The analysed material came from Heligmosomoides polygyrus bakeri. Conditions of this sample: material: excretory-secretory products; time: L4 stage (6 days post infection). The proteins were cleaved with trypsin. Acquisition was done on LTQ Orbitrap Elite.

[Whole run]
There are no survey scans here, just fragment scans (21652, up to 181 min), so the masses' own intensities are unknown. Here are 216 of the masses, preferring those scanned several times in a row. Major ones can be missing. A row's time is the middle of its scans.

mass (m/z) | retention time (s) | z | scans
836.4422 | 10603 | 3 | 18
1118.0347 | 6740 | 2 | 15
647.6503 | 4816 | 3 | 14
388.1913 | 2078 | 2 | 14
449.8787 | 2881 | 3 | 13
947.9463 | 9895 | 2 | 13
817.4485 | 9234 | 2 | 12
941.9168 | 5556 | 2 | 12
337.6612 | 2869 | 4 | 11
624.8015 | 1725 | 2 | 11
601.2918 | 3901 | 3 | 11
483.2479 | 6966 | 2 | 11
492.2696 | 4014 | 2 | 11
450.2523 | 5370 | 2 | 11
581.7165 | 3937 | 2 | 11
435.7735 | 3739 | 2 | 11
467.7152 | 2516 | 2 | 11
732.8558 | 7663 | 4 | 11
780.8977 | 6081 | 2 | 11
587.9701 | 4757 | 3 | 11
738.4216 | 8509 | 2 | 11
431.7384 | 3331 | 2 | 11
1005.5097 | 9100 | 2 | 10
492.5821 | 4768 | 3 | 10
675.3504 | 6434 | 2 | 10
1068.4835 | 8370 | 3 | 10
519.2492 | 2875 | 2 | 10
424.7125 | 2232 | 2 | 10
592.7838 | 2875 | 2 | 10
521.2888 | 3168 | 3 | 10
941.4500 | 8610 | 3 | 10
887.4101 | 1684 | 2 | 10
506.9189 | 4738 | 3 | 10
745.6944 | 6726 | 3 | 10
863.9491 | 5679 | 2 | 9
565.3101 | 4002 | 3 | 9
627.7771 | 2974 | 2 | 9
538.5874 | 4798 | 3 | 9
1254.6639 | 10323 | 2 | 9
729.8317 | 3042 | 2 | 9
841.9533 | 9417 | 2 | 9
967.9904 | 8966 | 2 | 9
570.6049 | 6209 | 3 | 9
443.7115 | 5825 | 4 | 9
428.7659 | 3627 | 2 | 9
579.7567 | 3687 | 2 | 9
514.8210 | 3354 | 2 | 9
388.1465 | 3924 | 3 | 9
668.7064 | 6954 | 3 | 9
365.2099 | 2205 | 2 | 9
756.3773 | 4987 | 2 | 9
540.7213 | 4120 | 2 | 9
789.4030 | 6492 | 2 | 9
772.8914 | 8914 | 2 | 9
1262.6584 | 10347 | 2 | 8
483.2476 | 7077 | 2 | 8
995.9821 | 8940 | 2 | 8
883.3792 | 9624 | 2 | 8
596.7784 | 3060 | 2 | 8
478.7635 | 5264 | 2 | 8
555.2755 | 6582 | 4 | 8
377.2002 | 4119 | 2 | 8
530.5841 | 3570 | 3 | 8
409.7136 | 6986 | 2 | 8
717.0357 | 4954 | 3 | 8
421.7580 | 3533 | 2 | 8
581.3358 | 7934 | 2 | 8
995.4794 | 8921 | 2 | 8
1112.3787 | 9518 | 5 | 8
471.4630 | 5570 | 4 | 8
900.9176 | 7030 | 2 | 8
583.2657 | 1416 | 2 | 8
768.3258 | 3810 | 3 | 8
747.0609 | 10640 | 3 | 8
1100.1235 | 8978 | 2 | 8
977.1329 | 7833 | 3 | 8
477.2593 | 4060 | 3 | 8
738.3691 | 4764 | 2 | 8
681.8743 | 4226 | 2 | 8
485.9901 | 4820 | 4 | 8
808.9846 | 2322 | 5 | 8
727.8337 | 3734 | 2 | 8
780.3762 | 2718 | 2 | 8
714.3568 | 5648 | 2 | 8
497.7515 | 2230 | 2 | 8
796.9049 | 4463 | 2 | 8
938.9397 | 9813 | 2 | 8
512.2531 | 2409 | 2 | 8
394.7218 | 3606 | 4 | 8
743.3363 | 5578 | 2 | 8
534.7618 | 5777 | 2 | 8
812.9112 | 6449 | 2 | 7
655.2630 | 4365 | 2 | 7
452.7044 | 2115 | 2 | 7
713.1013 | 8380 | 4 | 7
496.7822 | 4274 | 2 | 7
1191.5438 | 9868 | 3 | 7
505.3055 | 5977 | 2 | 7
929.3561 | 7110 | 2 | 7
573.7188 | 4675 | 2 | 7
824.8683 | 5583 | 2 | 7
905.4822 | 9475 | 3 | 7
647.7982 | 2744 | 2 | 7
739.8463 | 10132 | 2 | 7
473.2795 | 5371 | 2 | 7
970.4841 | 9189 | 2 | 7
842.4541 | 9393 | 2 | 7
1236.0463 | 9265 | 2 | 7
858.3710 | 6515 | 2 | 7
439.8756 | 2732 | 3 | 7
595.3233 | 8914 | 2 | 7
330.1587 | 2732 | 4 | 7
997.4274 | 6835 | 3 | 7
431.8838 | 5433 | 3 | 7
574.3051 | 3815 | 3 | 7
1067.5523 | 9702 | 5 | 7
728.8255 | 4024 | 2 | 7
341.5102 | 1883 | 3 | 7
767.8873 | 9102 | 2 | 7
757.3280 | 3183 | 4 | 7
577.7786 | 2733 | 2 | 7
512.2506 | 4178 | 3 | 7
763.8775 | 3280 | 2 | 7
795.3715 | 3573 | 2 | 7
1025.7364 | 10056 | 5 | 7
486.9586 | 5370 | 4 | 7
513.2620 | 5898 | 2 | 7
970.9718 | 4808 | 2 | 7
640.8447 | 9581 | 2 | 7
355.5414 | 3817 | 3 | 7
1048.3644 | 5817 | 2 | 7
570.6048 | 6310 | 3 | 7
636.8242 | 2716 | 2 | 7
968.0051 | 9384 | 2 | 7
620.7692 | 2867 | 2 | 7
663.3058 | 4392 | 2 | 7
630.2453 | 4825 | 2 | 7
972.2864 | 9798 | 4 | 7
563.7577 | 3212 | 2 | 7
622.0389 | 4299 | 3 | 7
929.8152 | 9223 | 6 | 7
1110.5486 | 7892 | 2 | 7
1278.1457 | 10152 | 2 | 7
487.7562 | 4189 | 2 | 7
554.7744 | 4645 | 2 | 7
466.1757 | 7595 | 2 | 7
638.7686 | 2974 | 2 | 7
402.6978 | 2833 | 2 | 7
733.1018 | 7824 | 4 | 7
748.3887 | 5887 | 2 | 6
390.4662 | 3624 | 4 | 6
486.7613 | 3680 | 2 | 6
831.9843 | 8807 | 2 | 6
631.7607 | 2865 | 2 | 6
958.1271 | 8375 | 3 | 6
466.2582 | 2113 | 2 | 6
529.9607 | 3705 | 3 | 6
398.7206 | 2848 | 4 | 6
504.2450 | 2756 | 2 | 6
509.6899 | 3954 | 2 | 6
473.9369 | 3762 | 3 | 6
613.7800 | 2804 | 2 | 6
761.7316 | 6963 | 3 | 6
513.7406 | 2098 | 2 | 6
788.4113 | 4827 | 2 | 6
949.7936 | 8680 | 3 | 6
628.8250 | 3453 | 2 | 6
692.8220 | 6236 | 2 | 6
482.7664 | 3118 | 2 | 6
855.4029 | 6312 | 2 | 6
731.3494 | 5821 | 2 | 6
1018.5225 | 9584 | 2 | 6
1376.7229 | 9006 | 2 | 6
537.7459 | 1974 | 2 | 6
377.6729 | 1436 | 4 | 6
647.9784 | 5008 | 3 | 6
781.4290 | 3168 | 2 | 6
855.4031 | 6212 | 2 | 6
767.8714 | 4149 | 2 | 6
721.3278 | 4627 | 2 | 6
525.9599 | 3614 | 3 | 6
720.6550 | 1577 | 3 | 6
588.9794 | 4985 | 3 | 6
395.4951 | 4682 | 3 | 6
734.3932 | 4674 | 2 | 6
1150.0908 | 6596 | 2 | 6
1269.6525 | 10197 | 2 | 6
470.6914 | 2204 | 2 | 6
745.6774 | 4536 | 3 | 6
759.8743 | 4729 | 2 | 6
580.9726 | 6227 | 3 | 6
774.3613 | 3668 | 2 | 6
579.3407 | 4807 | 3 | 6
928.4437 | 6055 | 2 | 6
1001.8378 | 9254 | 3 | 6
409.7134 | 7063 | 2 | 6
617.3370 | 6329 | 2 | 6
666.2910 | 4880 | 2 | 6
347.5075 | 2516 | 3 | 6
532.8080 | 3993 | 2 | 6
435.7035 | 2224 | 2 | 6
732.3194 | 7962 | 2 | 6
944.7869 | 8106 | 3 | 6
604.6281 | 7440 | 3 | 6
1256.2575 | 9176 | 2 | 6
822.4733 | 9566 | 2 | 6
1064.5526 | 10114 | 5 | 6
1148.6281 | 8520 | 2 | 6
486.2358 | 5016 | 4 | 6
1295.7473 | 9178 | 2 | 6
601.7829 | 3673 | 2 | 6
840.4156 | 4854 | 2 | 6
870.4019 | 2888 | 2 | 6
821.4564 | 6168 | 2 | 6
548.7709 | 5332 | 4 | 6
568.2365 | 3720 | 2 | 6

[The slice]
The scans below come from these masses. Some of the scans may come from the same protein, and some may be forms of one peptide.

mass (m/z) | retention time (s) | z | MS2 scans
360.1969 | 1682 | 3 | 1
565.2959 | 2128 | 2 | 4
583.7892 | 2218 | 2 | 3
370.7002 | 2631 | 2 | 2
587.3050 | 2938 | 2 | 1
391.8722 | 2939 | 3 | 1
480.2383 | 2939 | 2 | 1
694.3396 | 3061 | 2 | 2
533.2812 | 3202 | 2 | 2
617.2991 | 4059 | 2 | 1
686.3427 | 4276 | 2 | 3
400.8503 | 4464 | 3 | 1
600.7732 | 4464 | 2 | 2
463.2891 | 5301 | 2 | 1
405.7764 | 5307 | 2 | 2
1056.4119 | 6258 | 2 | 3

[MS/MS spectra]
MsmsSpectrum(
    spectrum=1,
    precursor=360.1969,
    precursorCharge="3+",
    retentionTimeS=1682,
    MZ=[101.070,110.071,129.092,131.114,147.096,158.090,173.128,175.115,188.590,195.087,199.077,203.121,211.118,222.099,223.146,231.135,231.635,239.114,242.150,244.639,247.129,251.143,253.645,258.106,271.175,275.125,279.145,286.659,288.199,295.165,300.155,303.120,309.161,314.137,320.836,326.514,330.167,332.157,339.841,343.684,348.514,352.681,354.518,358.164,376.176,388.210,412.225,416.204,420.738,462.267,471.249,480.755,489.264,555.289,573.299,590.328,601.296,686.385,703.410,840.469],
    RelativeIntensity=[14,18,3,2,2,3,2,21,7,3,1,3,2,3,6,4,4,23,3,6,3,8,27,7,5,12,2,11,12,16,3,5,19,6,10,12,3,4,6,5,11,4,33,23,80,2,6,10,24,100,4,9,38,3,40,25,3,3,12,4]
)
ID: THHLQSSIR
Confidence: 99%
Source protein: Venom allergen/ancylostoma secreted protein-like 12 (G4XWY0)
Fragment matches: 288.199: y2, 462.267: y4, 231.635: y4++, 590.328: y5, 703.410: y6, 840.469: y7, 420.738: y7++, 326.514: y8+++, 239.114: b2, 376.176: b3, 188.590: b3++, 309.161: b5++, 352.681: b6++, 271.175: y2-NH3, 573.299: y5-NH3, 286.659: y5-H2O++, 686.385: y6-NH3, 412.225: y7-NH3++, 480.755: y8-NH3++, 358.164: b3-H2O, 471.249: b4-H2O, 300.155: b5-H2O++, 211.118: a2, 354.518: prec-NH3+++, 242.150: internal-LQ, 247.129: internal-HH-CO, 275.125: internal-HH, 388.210: internal-HHL, 101.070: Imm-Q, 110.071: Imm-H

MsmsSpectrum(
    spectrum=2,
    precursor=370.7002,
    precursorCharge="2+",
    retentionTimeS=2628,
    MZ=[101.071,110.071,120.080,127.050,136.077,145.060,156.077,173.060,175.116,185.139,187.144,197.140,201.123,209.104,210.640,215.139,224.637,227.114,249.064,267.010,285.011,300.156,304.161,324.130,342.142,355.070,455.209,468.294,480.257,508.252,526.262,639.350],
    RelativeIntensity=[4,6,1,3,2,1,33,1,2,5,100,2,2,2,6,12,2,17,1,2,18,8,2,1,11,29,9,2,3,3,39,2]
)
ID: TIALDAH
Confidence: 98%
Source protein: Venom allergen/ancylostoma secreted protein-like 12 (G4XWY0)
Fragment matches: 156.077: y1, 227.114: y2, 342.142: y3, 526.262: y5, 639.350: y6, 215.139: b2, 209.104: y2-H2O, 324.130: y3-H2O, 508.252: y5-H2O, 187.144: a2, 300.156: internal-ALD, 110.071: Imm-H

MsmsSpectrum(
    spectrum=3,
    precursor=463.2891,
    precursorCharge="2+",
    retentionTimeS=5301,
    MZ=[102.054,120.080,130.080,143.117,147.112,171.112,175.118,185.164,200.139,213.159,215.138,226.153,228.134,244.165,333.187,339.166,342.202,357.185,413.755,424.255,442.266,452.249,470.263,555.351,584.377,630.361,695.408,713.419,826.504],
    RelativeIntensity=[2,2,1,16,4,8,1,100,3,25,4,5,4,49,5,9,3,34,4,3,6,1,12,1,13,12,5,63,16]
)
ID: VIELNIPK
Confidence: 99%
Source protein: CS domain-containing protein (HPBE_LOCUS15255, A0A183G1Y3)
Fragment matches: 147.112: y1, 244.165: y2, 584.377: y5, 713.419: y6, 826.504: y7, 413.755: y7++, 213.159: b2, 342.202: b3, 226.153: y2-H2O, 695.408: y6-H2O, 185.164: a2, 200.139: internal-LN-CO, 228.134: internal-LN, 470.263: internal-IELN, 102.054: Imm-E

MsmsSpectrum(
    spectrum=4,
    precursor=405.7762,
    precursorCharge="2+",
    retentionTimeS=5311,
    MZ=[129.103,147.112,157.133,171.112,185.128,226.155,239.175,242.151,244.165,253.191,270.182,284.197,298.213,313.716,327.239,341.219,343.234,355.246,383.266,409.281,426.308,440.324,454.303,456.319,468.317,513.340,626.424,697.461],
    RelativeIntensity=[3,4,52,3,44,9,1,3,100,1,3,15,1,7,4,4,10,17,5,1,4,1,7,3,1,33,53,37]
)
ID: LALGLVPK
Confidence: 99%
Source protein: Venom allergen/ancylostoma secreted protein-like 12 (G4XWY0)
Fragment matches: 147.112: y1, 244.165: y2, 343.234: y3, 456.319: y4, 513.340: y5, 626.424: y6, 313.716: y6++, 697.461: y7, 185.128: b2, 298.213: b3, 468.317: b5, 129.103: y1-H2O, 226.155: y2-H2O, 157.133: a2, 440.324: a5, 171.112: internal-LG, 242.151: internal-ALG, 270.182: internal-GLV, 284.197: internal-LGL, 383.266: internal-LGLV

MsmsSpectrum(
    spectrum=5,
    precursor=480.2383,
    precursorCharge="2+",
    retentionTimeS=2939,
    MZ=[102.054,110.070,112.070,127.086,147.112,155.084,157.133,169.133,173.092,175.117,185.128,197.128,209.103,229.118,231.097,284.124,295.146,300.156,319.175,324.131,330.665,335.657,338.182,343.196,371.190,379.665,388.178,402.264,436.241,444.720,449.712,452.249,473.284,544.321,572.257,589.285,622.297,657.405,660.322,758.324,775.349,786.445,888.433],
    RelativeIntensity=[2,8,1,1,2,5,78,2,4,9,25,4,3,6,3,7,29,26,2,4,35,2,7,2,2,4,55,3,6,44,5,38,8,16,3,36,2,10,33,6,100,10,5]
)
ID: ALDAHNYR
Confidence: 99%
Source protein: Venom allergen/ancylostoma secreted protein-like 12 (G4XWY0)
Fragment matches: 175.117: y1, 338.182: y2, 589.285: y4, 295.146: y4++, 660.322: y5, 330.665: y5++, 775.349: y6, 388.178: y6++, 888.433: y7, 444.720: y7++, 185.128: b2, 300.156: b3, 371.190: b4, 622.297: b6, 572.257: y4-NH3, 758.324: y6-NH3, 379.665: y6-NH3++, 157.133: a2, 343.196: a4, 209.103: internal-AH, 229.118: internal-LD, 324.131: internal-DAH, 110.070: Imm-H

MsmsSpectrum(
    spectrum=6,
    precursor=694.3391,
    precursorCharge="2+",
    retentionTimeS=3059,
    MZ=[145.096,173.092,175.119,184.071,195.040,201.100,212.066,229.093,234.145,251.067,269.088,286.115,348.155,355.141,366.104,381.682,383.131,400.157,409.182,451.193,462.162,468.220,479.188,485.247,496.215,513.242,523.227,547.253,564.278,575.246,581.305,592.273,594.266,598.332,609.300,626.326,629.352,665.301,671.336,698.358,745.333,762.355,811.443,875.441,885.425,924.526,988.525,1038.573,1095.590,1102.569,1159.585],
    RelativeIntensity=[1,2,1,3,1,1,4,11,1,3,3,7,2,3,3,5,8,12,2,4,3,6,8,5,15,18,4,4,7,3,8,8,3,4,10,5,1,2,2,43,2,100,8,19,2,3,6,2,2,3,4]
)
ID: NNGNLLPAASNM[+15.9949]R
Confidence: 99%
Source protein: Venom allergen/ancylostoma secreted protein-like 12 (G4XWY0)
Fragment matches: 175.119: y1, 523.227: y4, 594.266: y5, 665.301: y6, 762.355: y7, 381.682: y7++, 875.441: y8, 988.525: y9, 1102.569: y10, 1159.585: y11, 229.093: b2, 286.115: b3, 400.157: b4, 513.242: b5, 626.326: b6, 698.358: y7-CH4SO, 745.333: y7-NH3, 811.443: y8-CH4SO, 924.526: y9-CH4SO, 1038.573: y10-CH4SO, 1095.590: y11-CH4SO, 212.066: b2-NH3, 269.088: b3-NH3, 383.131: b4-NH3, 496.215: b5-NH3, 609.300: b6-NH3, 201.100: a2, 485.247: a5, 598.332: a6

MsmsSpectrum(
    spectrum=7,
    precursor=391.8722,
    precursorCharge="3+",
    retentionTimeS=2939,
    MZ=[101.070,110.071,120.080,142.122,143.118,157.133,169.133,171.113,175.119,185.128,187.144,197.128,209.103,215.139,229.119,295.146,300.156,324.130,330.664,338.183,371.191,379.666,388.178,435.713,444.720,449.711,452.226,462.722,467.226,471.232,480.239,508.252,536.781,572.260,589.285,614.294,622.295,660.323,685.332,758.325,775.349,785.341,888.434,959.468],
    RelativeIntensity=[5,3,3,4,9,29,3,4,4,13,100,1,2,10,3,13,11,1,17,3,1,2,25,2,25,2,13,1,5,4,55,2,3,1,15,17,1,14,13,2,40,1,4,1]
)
Against scan 5, this peptide measures about 214.13 Da heavier. Shared peaks include scan 5's y4, y4++, y5, y5++, y6, y6++, y7 and y7++.
ID: TIALDAHNYR
Confidence: 99%
Source protein: Venom allergen/ancylostoma secreted protein-like 12 (G4XWY0)
Fragment matches: 175.119: y1, 338.183: y2, 452.226: y3, 589.285: y4, 295.146: y4++, 660.323: y5, 330.664: y5++, 775.349: y6, 388.178: y6++, 888.434: y7, 444.720: y7++, 959.468: y8, 480.239: y8++, 536.781: y9++, 215.139: b2, 572.260: y4-NH3, 758.325: y6-NH3, 379.666: y6-NH3++, 435.713: y7-H2O++, 471.232: y8-H2O++, 197.128: b2-H2O, 187.144: a2, 157.133: internal-IA-CO, 185.128: internal-IA, 209.103: internal-AH, 229.119: internal-LD, 300.156: internal-ALD, 324.130: internal-DAH, 371.191: internal-ALDA, 110.071: Imm-H

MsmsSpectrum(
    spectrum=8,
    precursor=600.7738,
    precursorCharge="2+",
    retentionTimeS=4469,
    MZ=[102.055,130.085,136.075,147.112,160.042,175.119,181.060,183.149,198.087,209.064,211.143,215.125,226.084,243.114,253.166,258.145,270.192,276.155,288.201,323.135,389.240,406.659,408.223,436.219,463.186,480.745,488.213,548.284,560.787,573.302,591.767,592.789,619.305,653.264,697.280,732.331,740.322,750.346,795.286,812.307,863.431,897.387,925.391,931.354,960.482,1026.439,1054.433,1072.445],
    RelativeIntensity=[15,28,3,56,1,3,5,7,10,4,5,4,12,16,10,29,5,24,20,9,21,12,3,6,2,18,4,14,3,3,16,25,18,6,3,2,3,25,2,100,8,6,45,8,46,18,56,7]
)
ID: LRYDC[+45.9877]DLEK
Confidence: 99%
Source protein: Venom allergen/ancylostoma secreted protein-like 12 (G4XWY0)
Fragment matches: 147.112: y1, 276.155: y2, 389.240: y3, 653.264: y5, 931.354: y7, 270.192: b2, 548.284: b4, 697.280: b5, 812.307: b6, 406.659: b6++, 925.391: b7, 1054.433: b8, 130.085: y1-NH3, 258.145: y2-H2O, 253.166: b2-NH3, 795.286: b6-NH3, 1026.439: a8, 591.767: prec-H2O++, 102.055: Imm-E, 136.075: Imm-Y

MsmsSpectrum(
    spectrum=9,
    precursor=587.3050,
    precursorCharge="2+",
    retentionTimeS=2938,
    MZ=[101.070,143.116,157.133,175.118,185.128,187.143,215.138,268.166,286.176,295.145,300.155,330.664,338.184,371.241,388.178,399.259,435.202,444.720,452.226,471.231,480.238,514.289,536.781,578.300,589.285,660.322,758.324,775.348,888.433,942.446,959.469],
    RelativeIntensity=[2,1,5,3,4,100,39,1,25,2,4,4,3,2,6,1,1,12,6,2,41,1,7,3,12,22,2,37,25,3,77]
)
Same neutral mass as scan 7, in a different charge state and at about the same time. Recurring here: that scan's y5++, y6, y6++, y7, y7++, y8, y8++ and y9++.
ID: TIALDAHNYR
Confidence: 99%
Source protein: Venom allergen/ancylostoma secreted protein-like 12 (G4XWY0)
Fragment matches: 175.118: y1, 338.184: y2, 452.226: y3, 589.285: y4, 660.322: y5, 330.664: y5++, 775.348: y6, 388.178: y6++, 888.433: y7, 444.720: y7++, 959.469: y8, 480.238: y8++, 536.781: y9++, 215.138: b2, 286.176: b3, 399.259: b4, 514.289: b5, 435.202: y3-NH3, 758.324: y6-NH3, 942.446: y8-NH3, 471.231: y8-H2O++, 268.166: b3-H2O, 187.143: a2, 578.300: prec-H2O++, 157.133: internal-IA-CO, 185.128: internal-IA, 300.155: internal-ALD

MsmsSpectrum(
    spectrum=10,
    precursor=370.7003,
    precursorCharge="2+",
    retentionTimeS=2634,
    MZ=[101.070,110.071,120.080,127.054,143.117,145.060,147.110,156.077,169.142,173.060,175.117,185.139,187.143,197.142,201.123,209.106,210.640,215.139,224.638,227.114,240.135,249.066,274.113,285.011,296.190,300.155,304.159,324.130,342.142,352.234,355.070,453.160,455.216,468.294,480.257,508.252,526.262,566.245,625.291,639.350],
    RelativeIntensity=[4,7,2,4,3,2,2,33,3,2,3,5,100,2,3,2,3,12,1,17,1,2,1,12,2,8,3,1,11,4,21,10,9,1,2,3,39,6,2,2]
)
The same precursor as scan 2 and at about the same time. The peaks in common include that scan's b2, y1, y2, y3, y5 and y6.
ID: TIALDAH
Confidence: 98%
Source protein: Venom allergen/ancylostoma secreted protein-like 12 (G4XWY0)
Fragment matches: 156.077: y1, 227.114: y2, 342.142: y3, 526.262: y5, 639.350: y6, 215.139: b2, 209.106: y2-H2O, 324.130: y3-H2O, 508.252: y5-H2O, 187.143: a2, 300.155: internal-ALD, 110.071: Imm-H

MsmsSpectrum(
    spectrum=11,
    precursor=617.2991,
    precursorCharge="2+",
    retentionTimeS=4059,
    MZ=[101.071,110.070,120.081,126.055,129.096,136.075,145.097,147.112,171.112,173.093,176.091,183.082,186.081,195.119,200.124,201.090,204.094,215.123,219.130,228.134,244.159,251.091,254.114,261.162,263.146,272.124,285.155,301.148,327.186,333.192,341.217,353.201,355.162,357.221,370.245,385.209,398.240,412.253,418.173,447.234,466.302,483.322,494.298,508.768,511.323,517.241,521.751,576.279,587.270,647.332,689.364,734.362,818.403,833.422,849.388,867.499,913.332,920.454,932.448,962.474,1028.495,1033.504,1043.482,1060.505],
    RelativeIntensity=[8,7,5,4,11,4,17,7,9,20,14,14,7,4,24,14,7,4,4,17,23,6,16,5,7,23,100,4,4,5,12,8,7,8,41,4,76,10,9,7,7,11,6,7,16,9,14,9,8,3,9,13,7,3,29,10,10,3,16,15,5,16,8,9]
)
ID: [+26.0157]-SSALDSMNNIR
Confidence: 85%
Source protein: Venom allergen/ancylostoma secreted protein-like 12 (G4XWY0)
Fragment matches: 647.332: y5, 734.362: y6, 849.388: y7, 962.474: y8, 1033.504: y9, 201.090: b2, 272.124: b3, 385.209: b4, 587.270: b6, 254.114: b3-H2O, 173.093: a2

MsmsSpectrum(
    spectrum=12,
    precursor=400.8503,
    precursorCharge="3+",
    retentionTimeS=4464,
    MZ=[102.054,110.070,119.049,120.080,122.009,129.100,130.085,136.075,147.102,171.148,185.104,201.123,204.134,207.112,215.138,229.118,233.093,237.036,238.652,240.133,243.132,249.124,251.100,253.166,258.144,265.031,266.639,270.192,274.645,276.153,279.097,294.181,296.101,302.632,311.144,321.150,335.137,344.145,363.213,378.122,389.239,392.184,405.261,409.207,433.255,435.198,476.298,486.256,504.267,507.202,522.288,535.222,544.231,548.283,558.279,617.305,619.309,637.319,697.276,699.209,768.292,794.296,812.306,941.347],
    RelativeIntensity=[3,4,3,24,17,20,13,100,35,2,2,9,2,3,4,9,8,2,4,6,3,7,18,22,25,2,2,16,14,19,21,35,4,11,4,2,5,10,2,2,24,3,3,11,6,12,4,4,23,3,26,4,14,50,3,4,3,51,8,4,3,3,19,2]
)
Same neutral mass as scan 8, in a different charge state and at about the same time. Shared peaks include scan 8's b2, b4, b5, b6, y2 and y3.
ID: LRYDC[+45.9877]DLEK
Confidence: 99%
Source protein: Venom allergen/ancylostoma secreted protein-like 12 (G4XWY0)
Fragment matches: 276.153: y2, 389.239: y3, 504.267: y4, 768.292: y6, 544.231: y8++, 270.192: b2, 433.255: b3, 548.283: b4, 274.645: b4++, 697.276: b5, 812.306: b6, 129.100: y1-H2O, 130.085: y1-NH3, 258.144: y2-H2O, 486.256: y4-H2O, 535.222: y8-H2O++, 253.166: b2-NH3, 794.296: b6-H2O, 405.261: a3, 201.123: internal-DL-CO, 215.138: internal-LE-CO, 229.118: internal-DL, 237.036: internal-DC[+45.9877]-CO, 243.132: internal-LE, 265.031: internal-DC[+45.9877], 279.097: internal-YD, 435.198: internal-RYD, 102.054: Imm-E, 136.075: Imm-Y

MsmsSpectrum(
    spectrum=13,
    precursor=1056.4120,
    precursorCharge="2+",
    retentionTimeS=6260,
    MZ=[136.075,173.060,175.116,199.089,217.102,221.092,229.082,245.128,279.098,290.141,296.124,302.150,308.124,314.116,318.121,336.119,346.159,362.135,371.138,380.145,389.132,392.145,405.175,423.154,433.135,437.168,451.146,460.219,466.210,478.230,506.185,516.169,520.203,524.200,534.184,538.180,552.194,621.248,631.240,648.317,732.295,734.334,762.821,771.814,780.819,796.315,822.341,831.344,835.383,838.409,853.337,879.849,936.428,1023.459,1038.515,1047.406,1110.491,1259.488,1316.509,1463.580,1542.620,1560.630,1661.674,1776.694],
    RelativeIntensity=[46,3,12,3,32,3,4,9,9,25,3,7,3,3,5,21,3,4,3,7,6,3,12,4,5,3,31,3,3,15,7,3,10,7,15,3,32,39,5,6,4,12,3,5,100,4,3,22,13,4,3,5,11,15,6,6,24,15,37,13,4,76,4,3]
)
ID: DGYDTPFGC[+45.9877]SSTTITDDDR
Confidence: 99%
Source protein: Venom allergen/ancylostoma secreted protein-like 12 (G4XWY0)
Fragment matches: 405.175: y3, 520.203: y4, 621.248: y5, 734.334: y6, 835.383: y7, 936.428: y8, 1023.459: y9, 1110.491: y10, 1259.488: y11, 1316.509: y12, 1463.580: y13, 732.295: y13++, 1560.630: y14, 780.819: y14++, 1661.674: y15, 831.344: y15++, 1776.694: y16, 336.119: b3, 451.146: b4, 552.194: b5, 796.315: b7, 853.337: b8, 1542.620: y14-H2O, 771.814: y14-H2O++, 822.341: y15-H2O++, 879.849: y16-H2O++, 433.135: b4-H2O, 534.184: b5-H2O, 631.240: b6-H2O, 308.124: a3, 423.154: a4, 524.200: a5, 1047.406: prec-H2O++, 221.092: internal-GY, 245.128: internal-PF, 279.098: internal-YD, 302.150: internal-PFG, 362.135: internal-YDT-H2O, 380.145: internal-YDT, 437.168: internal-GYDT, 538.180: internal-PFGC[+45.9877]S, 136.075: Imm-Y

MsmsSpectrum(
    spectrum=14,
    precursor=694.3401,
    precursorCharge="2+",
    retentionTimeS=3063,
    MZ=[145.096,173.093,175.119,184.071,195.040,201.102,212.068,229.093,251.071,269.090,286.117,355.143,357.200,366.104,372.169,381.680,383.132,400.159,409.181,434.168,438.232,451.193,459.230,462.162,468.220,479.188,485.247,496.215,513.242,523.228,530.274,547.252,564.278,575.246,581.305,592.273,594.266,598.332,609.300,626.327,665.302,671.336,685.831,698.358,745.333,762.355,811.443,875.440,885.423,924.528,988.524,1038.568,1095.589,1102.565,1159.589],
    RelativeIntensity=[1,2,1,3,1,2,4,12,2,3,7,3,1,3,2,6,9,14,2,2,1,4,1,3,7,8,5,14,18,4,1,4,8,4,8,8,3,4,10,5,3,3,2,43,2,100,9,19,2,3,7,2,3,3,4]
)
Same precursor as scan 6 and at about the same time. Shared peaks include that scan's y5, y6, y7, y7++, y8, y9, y10 and y11.
ID: NNGNLLPAASNM[+15.9949]R
Confidence: 99%
Source protein: Venom allergen/ancylostoma secreted protein-like 12 (G4XWY0)
Fragment matches: 175.119: y1, 523.228: y4, 594.266: y5, 665.302: y6, 762.355: y7, 381.680: y7++, 875.440: y8, 988.524: y9, 1102.565: y10, 1159.589: y11, 229.093: b2, 286.117: b3, 400.159: b4, 513.242: b5, 626.327: b6, 459.230: y4-CH4SO, 698.358: y7-CH4SO, 745.333: y7-NH3, 811.443: y8-CH4SO, 924.528: y9-CH4SO, 1038.568: y10-CH4SO, 1095.589: y11-CH4SO, 212.068: b2-NH3, 269.090: b3-NH3, 383.132: b4-NH3, 496.215: b5-NH3, 609.300: b6-NH3, 485.247: a5, 598.332: a6, 685.831: prec-NH3++

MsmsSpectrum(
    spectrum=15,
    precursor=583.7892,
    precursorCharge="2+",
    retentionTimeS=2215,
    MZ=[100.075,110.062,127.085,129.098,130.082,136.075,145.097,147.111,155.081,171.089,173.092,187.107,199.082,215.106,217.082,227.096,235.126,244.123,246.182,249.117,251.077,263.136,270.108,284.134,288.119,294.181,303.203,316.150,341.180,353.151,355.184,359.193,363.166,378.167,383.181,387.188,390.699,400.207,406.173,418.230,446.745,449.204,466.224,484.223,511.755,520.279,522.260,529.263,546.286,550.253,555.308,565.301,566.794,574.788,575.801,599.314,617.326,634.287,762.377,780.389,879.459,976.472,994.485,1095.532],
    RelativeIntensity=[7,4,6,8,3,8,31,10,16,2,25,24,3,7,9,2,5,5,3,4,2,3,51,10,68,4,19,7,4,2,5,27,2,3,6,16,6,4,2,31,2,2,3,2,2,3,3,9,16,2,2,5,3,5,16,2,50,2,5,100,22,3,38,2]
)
ID: no reliable match

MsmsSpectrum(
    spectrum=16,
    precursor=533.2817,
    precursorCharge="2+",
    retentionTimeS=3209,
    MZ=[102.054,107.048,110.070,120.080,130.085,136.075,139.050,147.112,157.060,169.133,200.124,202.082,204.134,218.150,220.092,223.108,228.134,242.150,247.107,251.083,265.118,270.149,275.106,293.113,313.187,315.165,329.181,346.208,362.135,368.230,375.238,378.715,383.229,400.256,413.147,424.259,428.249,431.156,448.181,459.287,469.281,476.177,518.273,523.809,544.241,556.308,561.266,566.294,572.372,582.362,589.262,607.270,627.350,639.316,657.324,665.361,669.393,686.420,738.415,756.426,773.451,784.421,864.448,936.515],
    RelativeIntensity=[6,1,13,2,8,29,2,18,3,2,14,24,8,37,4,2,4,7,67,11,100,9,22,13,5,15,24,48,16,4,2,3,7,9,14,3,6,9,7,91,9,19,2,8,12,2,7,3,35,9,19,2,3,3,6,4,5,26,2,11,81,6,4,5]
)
ID: EYSNIIQAK
Confidence: 99%
Source protein: Venom allergen/ancylostoma secreted protein-like 12 (G4XWY0)
Fragment matches: 147.112: y1, 218.150: y2, 346.208: y3, 459.287: y4, 572.372: y5, 686.420: y6, 773.451: y7, 936.515: y8, 293.113: b2, 607.270: b5, 130.085: y1-NH3, 329.181: y3-NH3, 669.393: y6-NH3, 756.426: y7-NH3, 378.715: y7-NH3++, 275.106: b2-H2O, 362.135: b3-H2O, 476.177: b4-H2O, 589.262: b5-H2O, 102.054: a1, 265.118: a2, 202.082: internal-SN, 228.134: internal-NI, 242.150: internal-IQ, 313.187: internal-IQA, 315.165: internal-SNI, 428.249: internal-SNII, 136.075: Imm-Y

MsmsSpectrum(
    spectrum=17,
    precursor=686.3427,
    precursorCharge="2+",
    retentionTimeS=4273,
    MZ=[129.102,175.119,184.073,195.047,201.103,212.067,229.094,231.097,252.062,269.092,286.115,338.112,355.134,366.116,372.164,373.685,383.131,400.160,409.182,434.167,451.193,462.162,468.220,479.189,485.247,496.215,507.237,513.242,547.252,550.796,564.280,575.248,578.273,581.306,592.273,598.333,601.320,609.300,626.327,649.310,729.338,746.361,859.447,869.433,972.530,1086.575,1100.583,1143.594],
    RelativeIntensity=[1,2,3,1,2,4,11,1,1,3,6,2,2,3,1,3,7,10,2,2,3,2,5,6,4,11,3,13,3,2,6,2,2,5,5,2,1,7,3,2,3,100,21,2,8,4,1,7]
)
Against scan 6, the neutral mass is about 15.99 Da lighter. Recurring here: scan 6's b2, b3, b4, b5, b6 and y1. Moved by the same mass, divided by the ion's charge: that scan's y4 to 507.237, y5 to 578.273, y6 to 649.310, y7 to 746.361, y7++ to 373.685.
ID: NNGNLLPAASNMR
Confidence: 99%
Source protein: Venom allergen/ancylostoma secreted protein-like 12 (G4XWY0)
Fragment matches: 175.119: y1, 507.237: y4, 578.273: y5, 649.310: y6, 746.361: y7, 373.685: y7++, 859.447: y8, 972.530: y9, 1086.575: y10, 1143.594: y11, 229.094: b2, 286.115: b3, 400.160: b4, 513.242: b5, 626.327: b6, 729.338: y7-NH3, 212.067: b2-NH3, 269.092: b3-NH3, 383.131: b4-NH3, 496.215: b5-NH3, 609.300: b6-NH3, 372.164: a4, 485.247: a5, 598.333: a6

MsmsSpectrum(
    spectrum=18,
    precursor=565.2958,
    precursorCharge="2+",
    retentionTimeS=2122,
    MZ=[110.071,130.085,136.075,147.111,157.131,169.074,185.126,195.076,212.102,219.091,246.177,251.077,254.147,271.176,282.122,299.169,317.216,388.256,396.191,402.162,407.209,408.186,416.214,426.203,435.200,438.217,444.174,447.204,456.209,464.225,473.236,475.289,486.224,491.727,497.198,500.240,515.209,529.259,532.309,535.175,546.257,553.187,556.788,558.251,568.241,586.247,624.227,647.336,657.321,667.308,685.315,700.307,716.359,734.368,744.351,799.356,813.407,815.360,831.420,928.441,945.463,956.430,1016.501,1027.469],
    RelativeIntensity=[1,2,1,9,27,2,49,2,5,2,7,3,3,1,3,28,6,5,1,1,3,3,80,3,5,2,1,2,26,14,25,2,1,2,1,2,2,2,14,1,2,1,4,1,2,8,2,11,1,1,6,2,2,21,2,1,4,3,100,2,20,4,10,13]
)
ID: LANPSDGSAAVK
Confidence: 99%
Source protein: Venom allergen/ancylostoma secreted protein-like 12 (G4XWY0)
Fragment matches: 147.111: y1, 317.216: y3, 388.256: y4, 475.289: y5, 532.309: y6, 647.336: y7, 734.368: y8, 831.420: y9, 416.214: y9++, 945.463: y10, 473.236: y10++, 1016.501: y11, 185.126: b2, 299.169: b3, 130.085: y1-NH3, 716.359: y8-H2O, 813.407: y9-H2O, 407.209: y9-H2O++, 928.441: y10-NH3, 464.225: y10-H2O++, 500.240: y11-NH3++, 157.131: a2, 271.176: a3, 556.788: prec-NH3++, 212.102: internal-NP, 444.174: internal-PSDGS, 515.209: internal-PSDGSA

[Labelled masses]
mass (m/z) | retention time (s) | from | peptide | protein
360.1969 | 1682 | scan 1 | THHLQSSIR | Venom allergen/ancylostoma secreted protein-like 12 (G4XWY0)
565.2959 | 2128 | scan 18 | LANPSDGSAAVK | Venom allergen/ancylostoma secreted protein-like 12 (G4XWY0)
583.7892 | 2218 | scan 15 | no label | -
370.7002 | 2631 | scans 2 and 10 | TIALDAH | Venom allergen/ancylostoma secreted protein-like 12 (G4XWY0)
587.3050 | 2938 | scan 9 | TIALDAHNYR | Venom allergen/ancylostoma secreted protein-like 12 (G4XWY0)
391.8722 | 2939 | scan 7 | TIALDAHNYR | Venom allergen/ancylostoma secreted protein-like 12 (G4XWY0)
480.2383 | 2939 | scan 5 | ALDAHNYR | Venom allergen/ancylostoma secreted protein-like 12 (G4XWY0)
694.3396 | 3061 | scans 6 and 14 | NNGNLLPAASNM[+15.9949]R | Venom allergen/ancylostoma secreted protein-like 12 (G4XWY0)
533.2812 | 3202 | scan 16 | EYSNIIQAK | Venom allergen/ancylostoma secreted protein-like 12 (G4XWY0)
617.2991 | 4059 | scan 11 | [+26.0157]-SSALDSMNNIR | Venom allergen/ancylostoma secreted protein-like 12 (G4XWY0)
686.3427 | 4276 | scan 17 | NNGNLLPAASNMR | Venom allergen/ancylostoma secreted protein-like 12 (G4XWY0)
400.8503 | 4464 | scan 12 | LRYDC[+45.9877]DLEK | Venom allergen/ancylostoma secreted protein-like 12 (G4XWY0)
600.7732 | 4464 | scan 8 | LRYDC[+45.9877]DLEK | Venom allergen/ancylostoma secreted protein-like 12 (G4XWY0)
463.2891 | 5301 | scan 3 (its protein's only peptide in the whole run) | VIELNIPK | CS domain-containing protein (A0A183G1Y3) (rests on one peptide)
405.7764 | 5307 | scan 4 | LALGLVPK | Venom allergen/ancylostoma secreted protein-like 12 (G4XWY0)
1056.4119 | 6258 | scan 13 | DGYDTPFGC[+45.9877]SSTTITDDDR | Venom allergen/ancylostoma secreted protein-like 12 (G4XWY0)

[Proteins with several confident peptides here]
- Scans 1, 2, 4, 5, 6, 7, 8, 9, 10, 11, 12, 13, 14, 16, 17 and 18: 11 peptides of Venom allergen/ancylostoma secreted protein-like 12 (G4XWY0). These scans cover residues 23-52, 132-152, 268-277, 281-301, 303-311 and 378-386 of its 453 residues.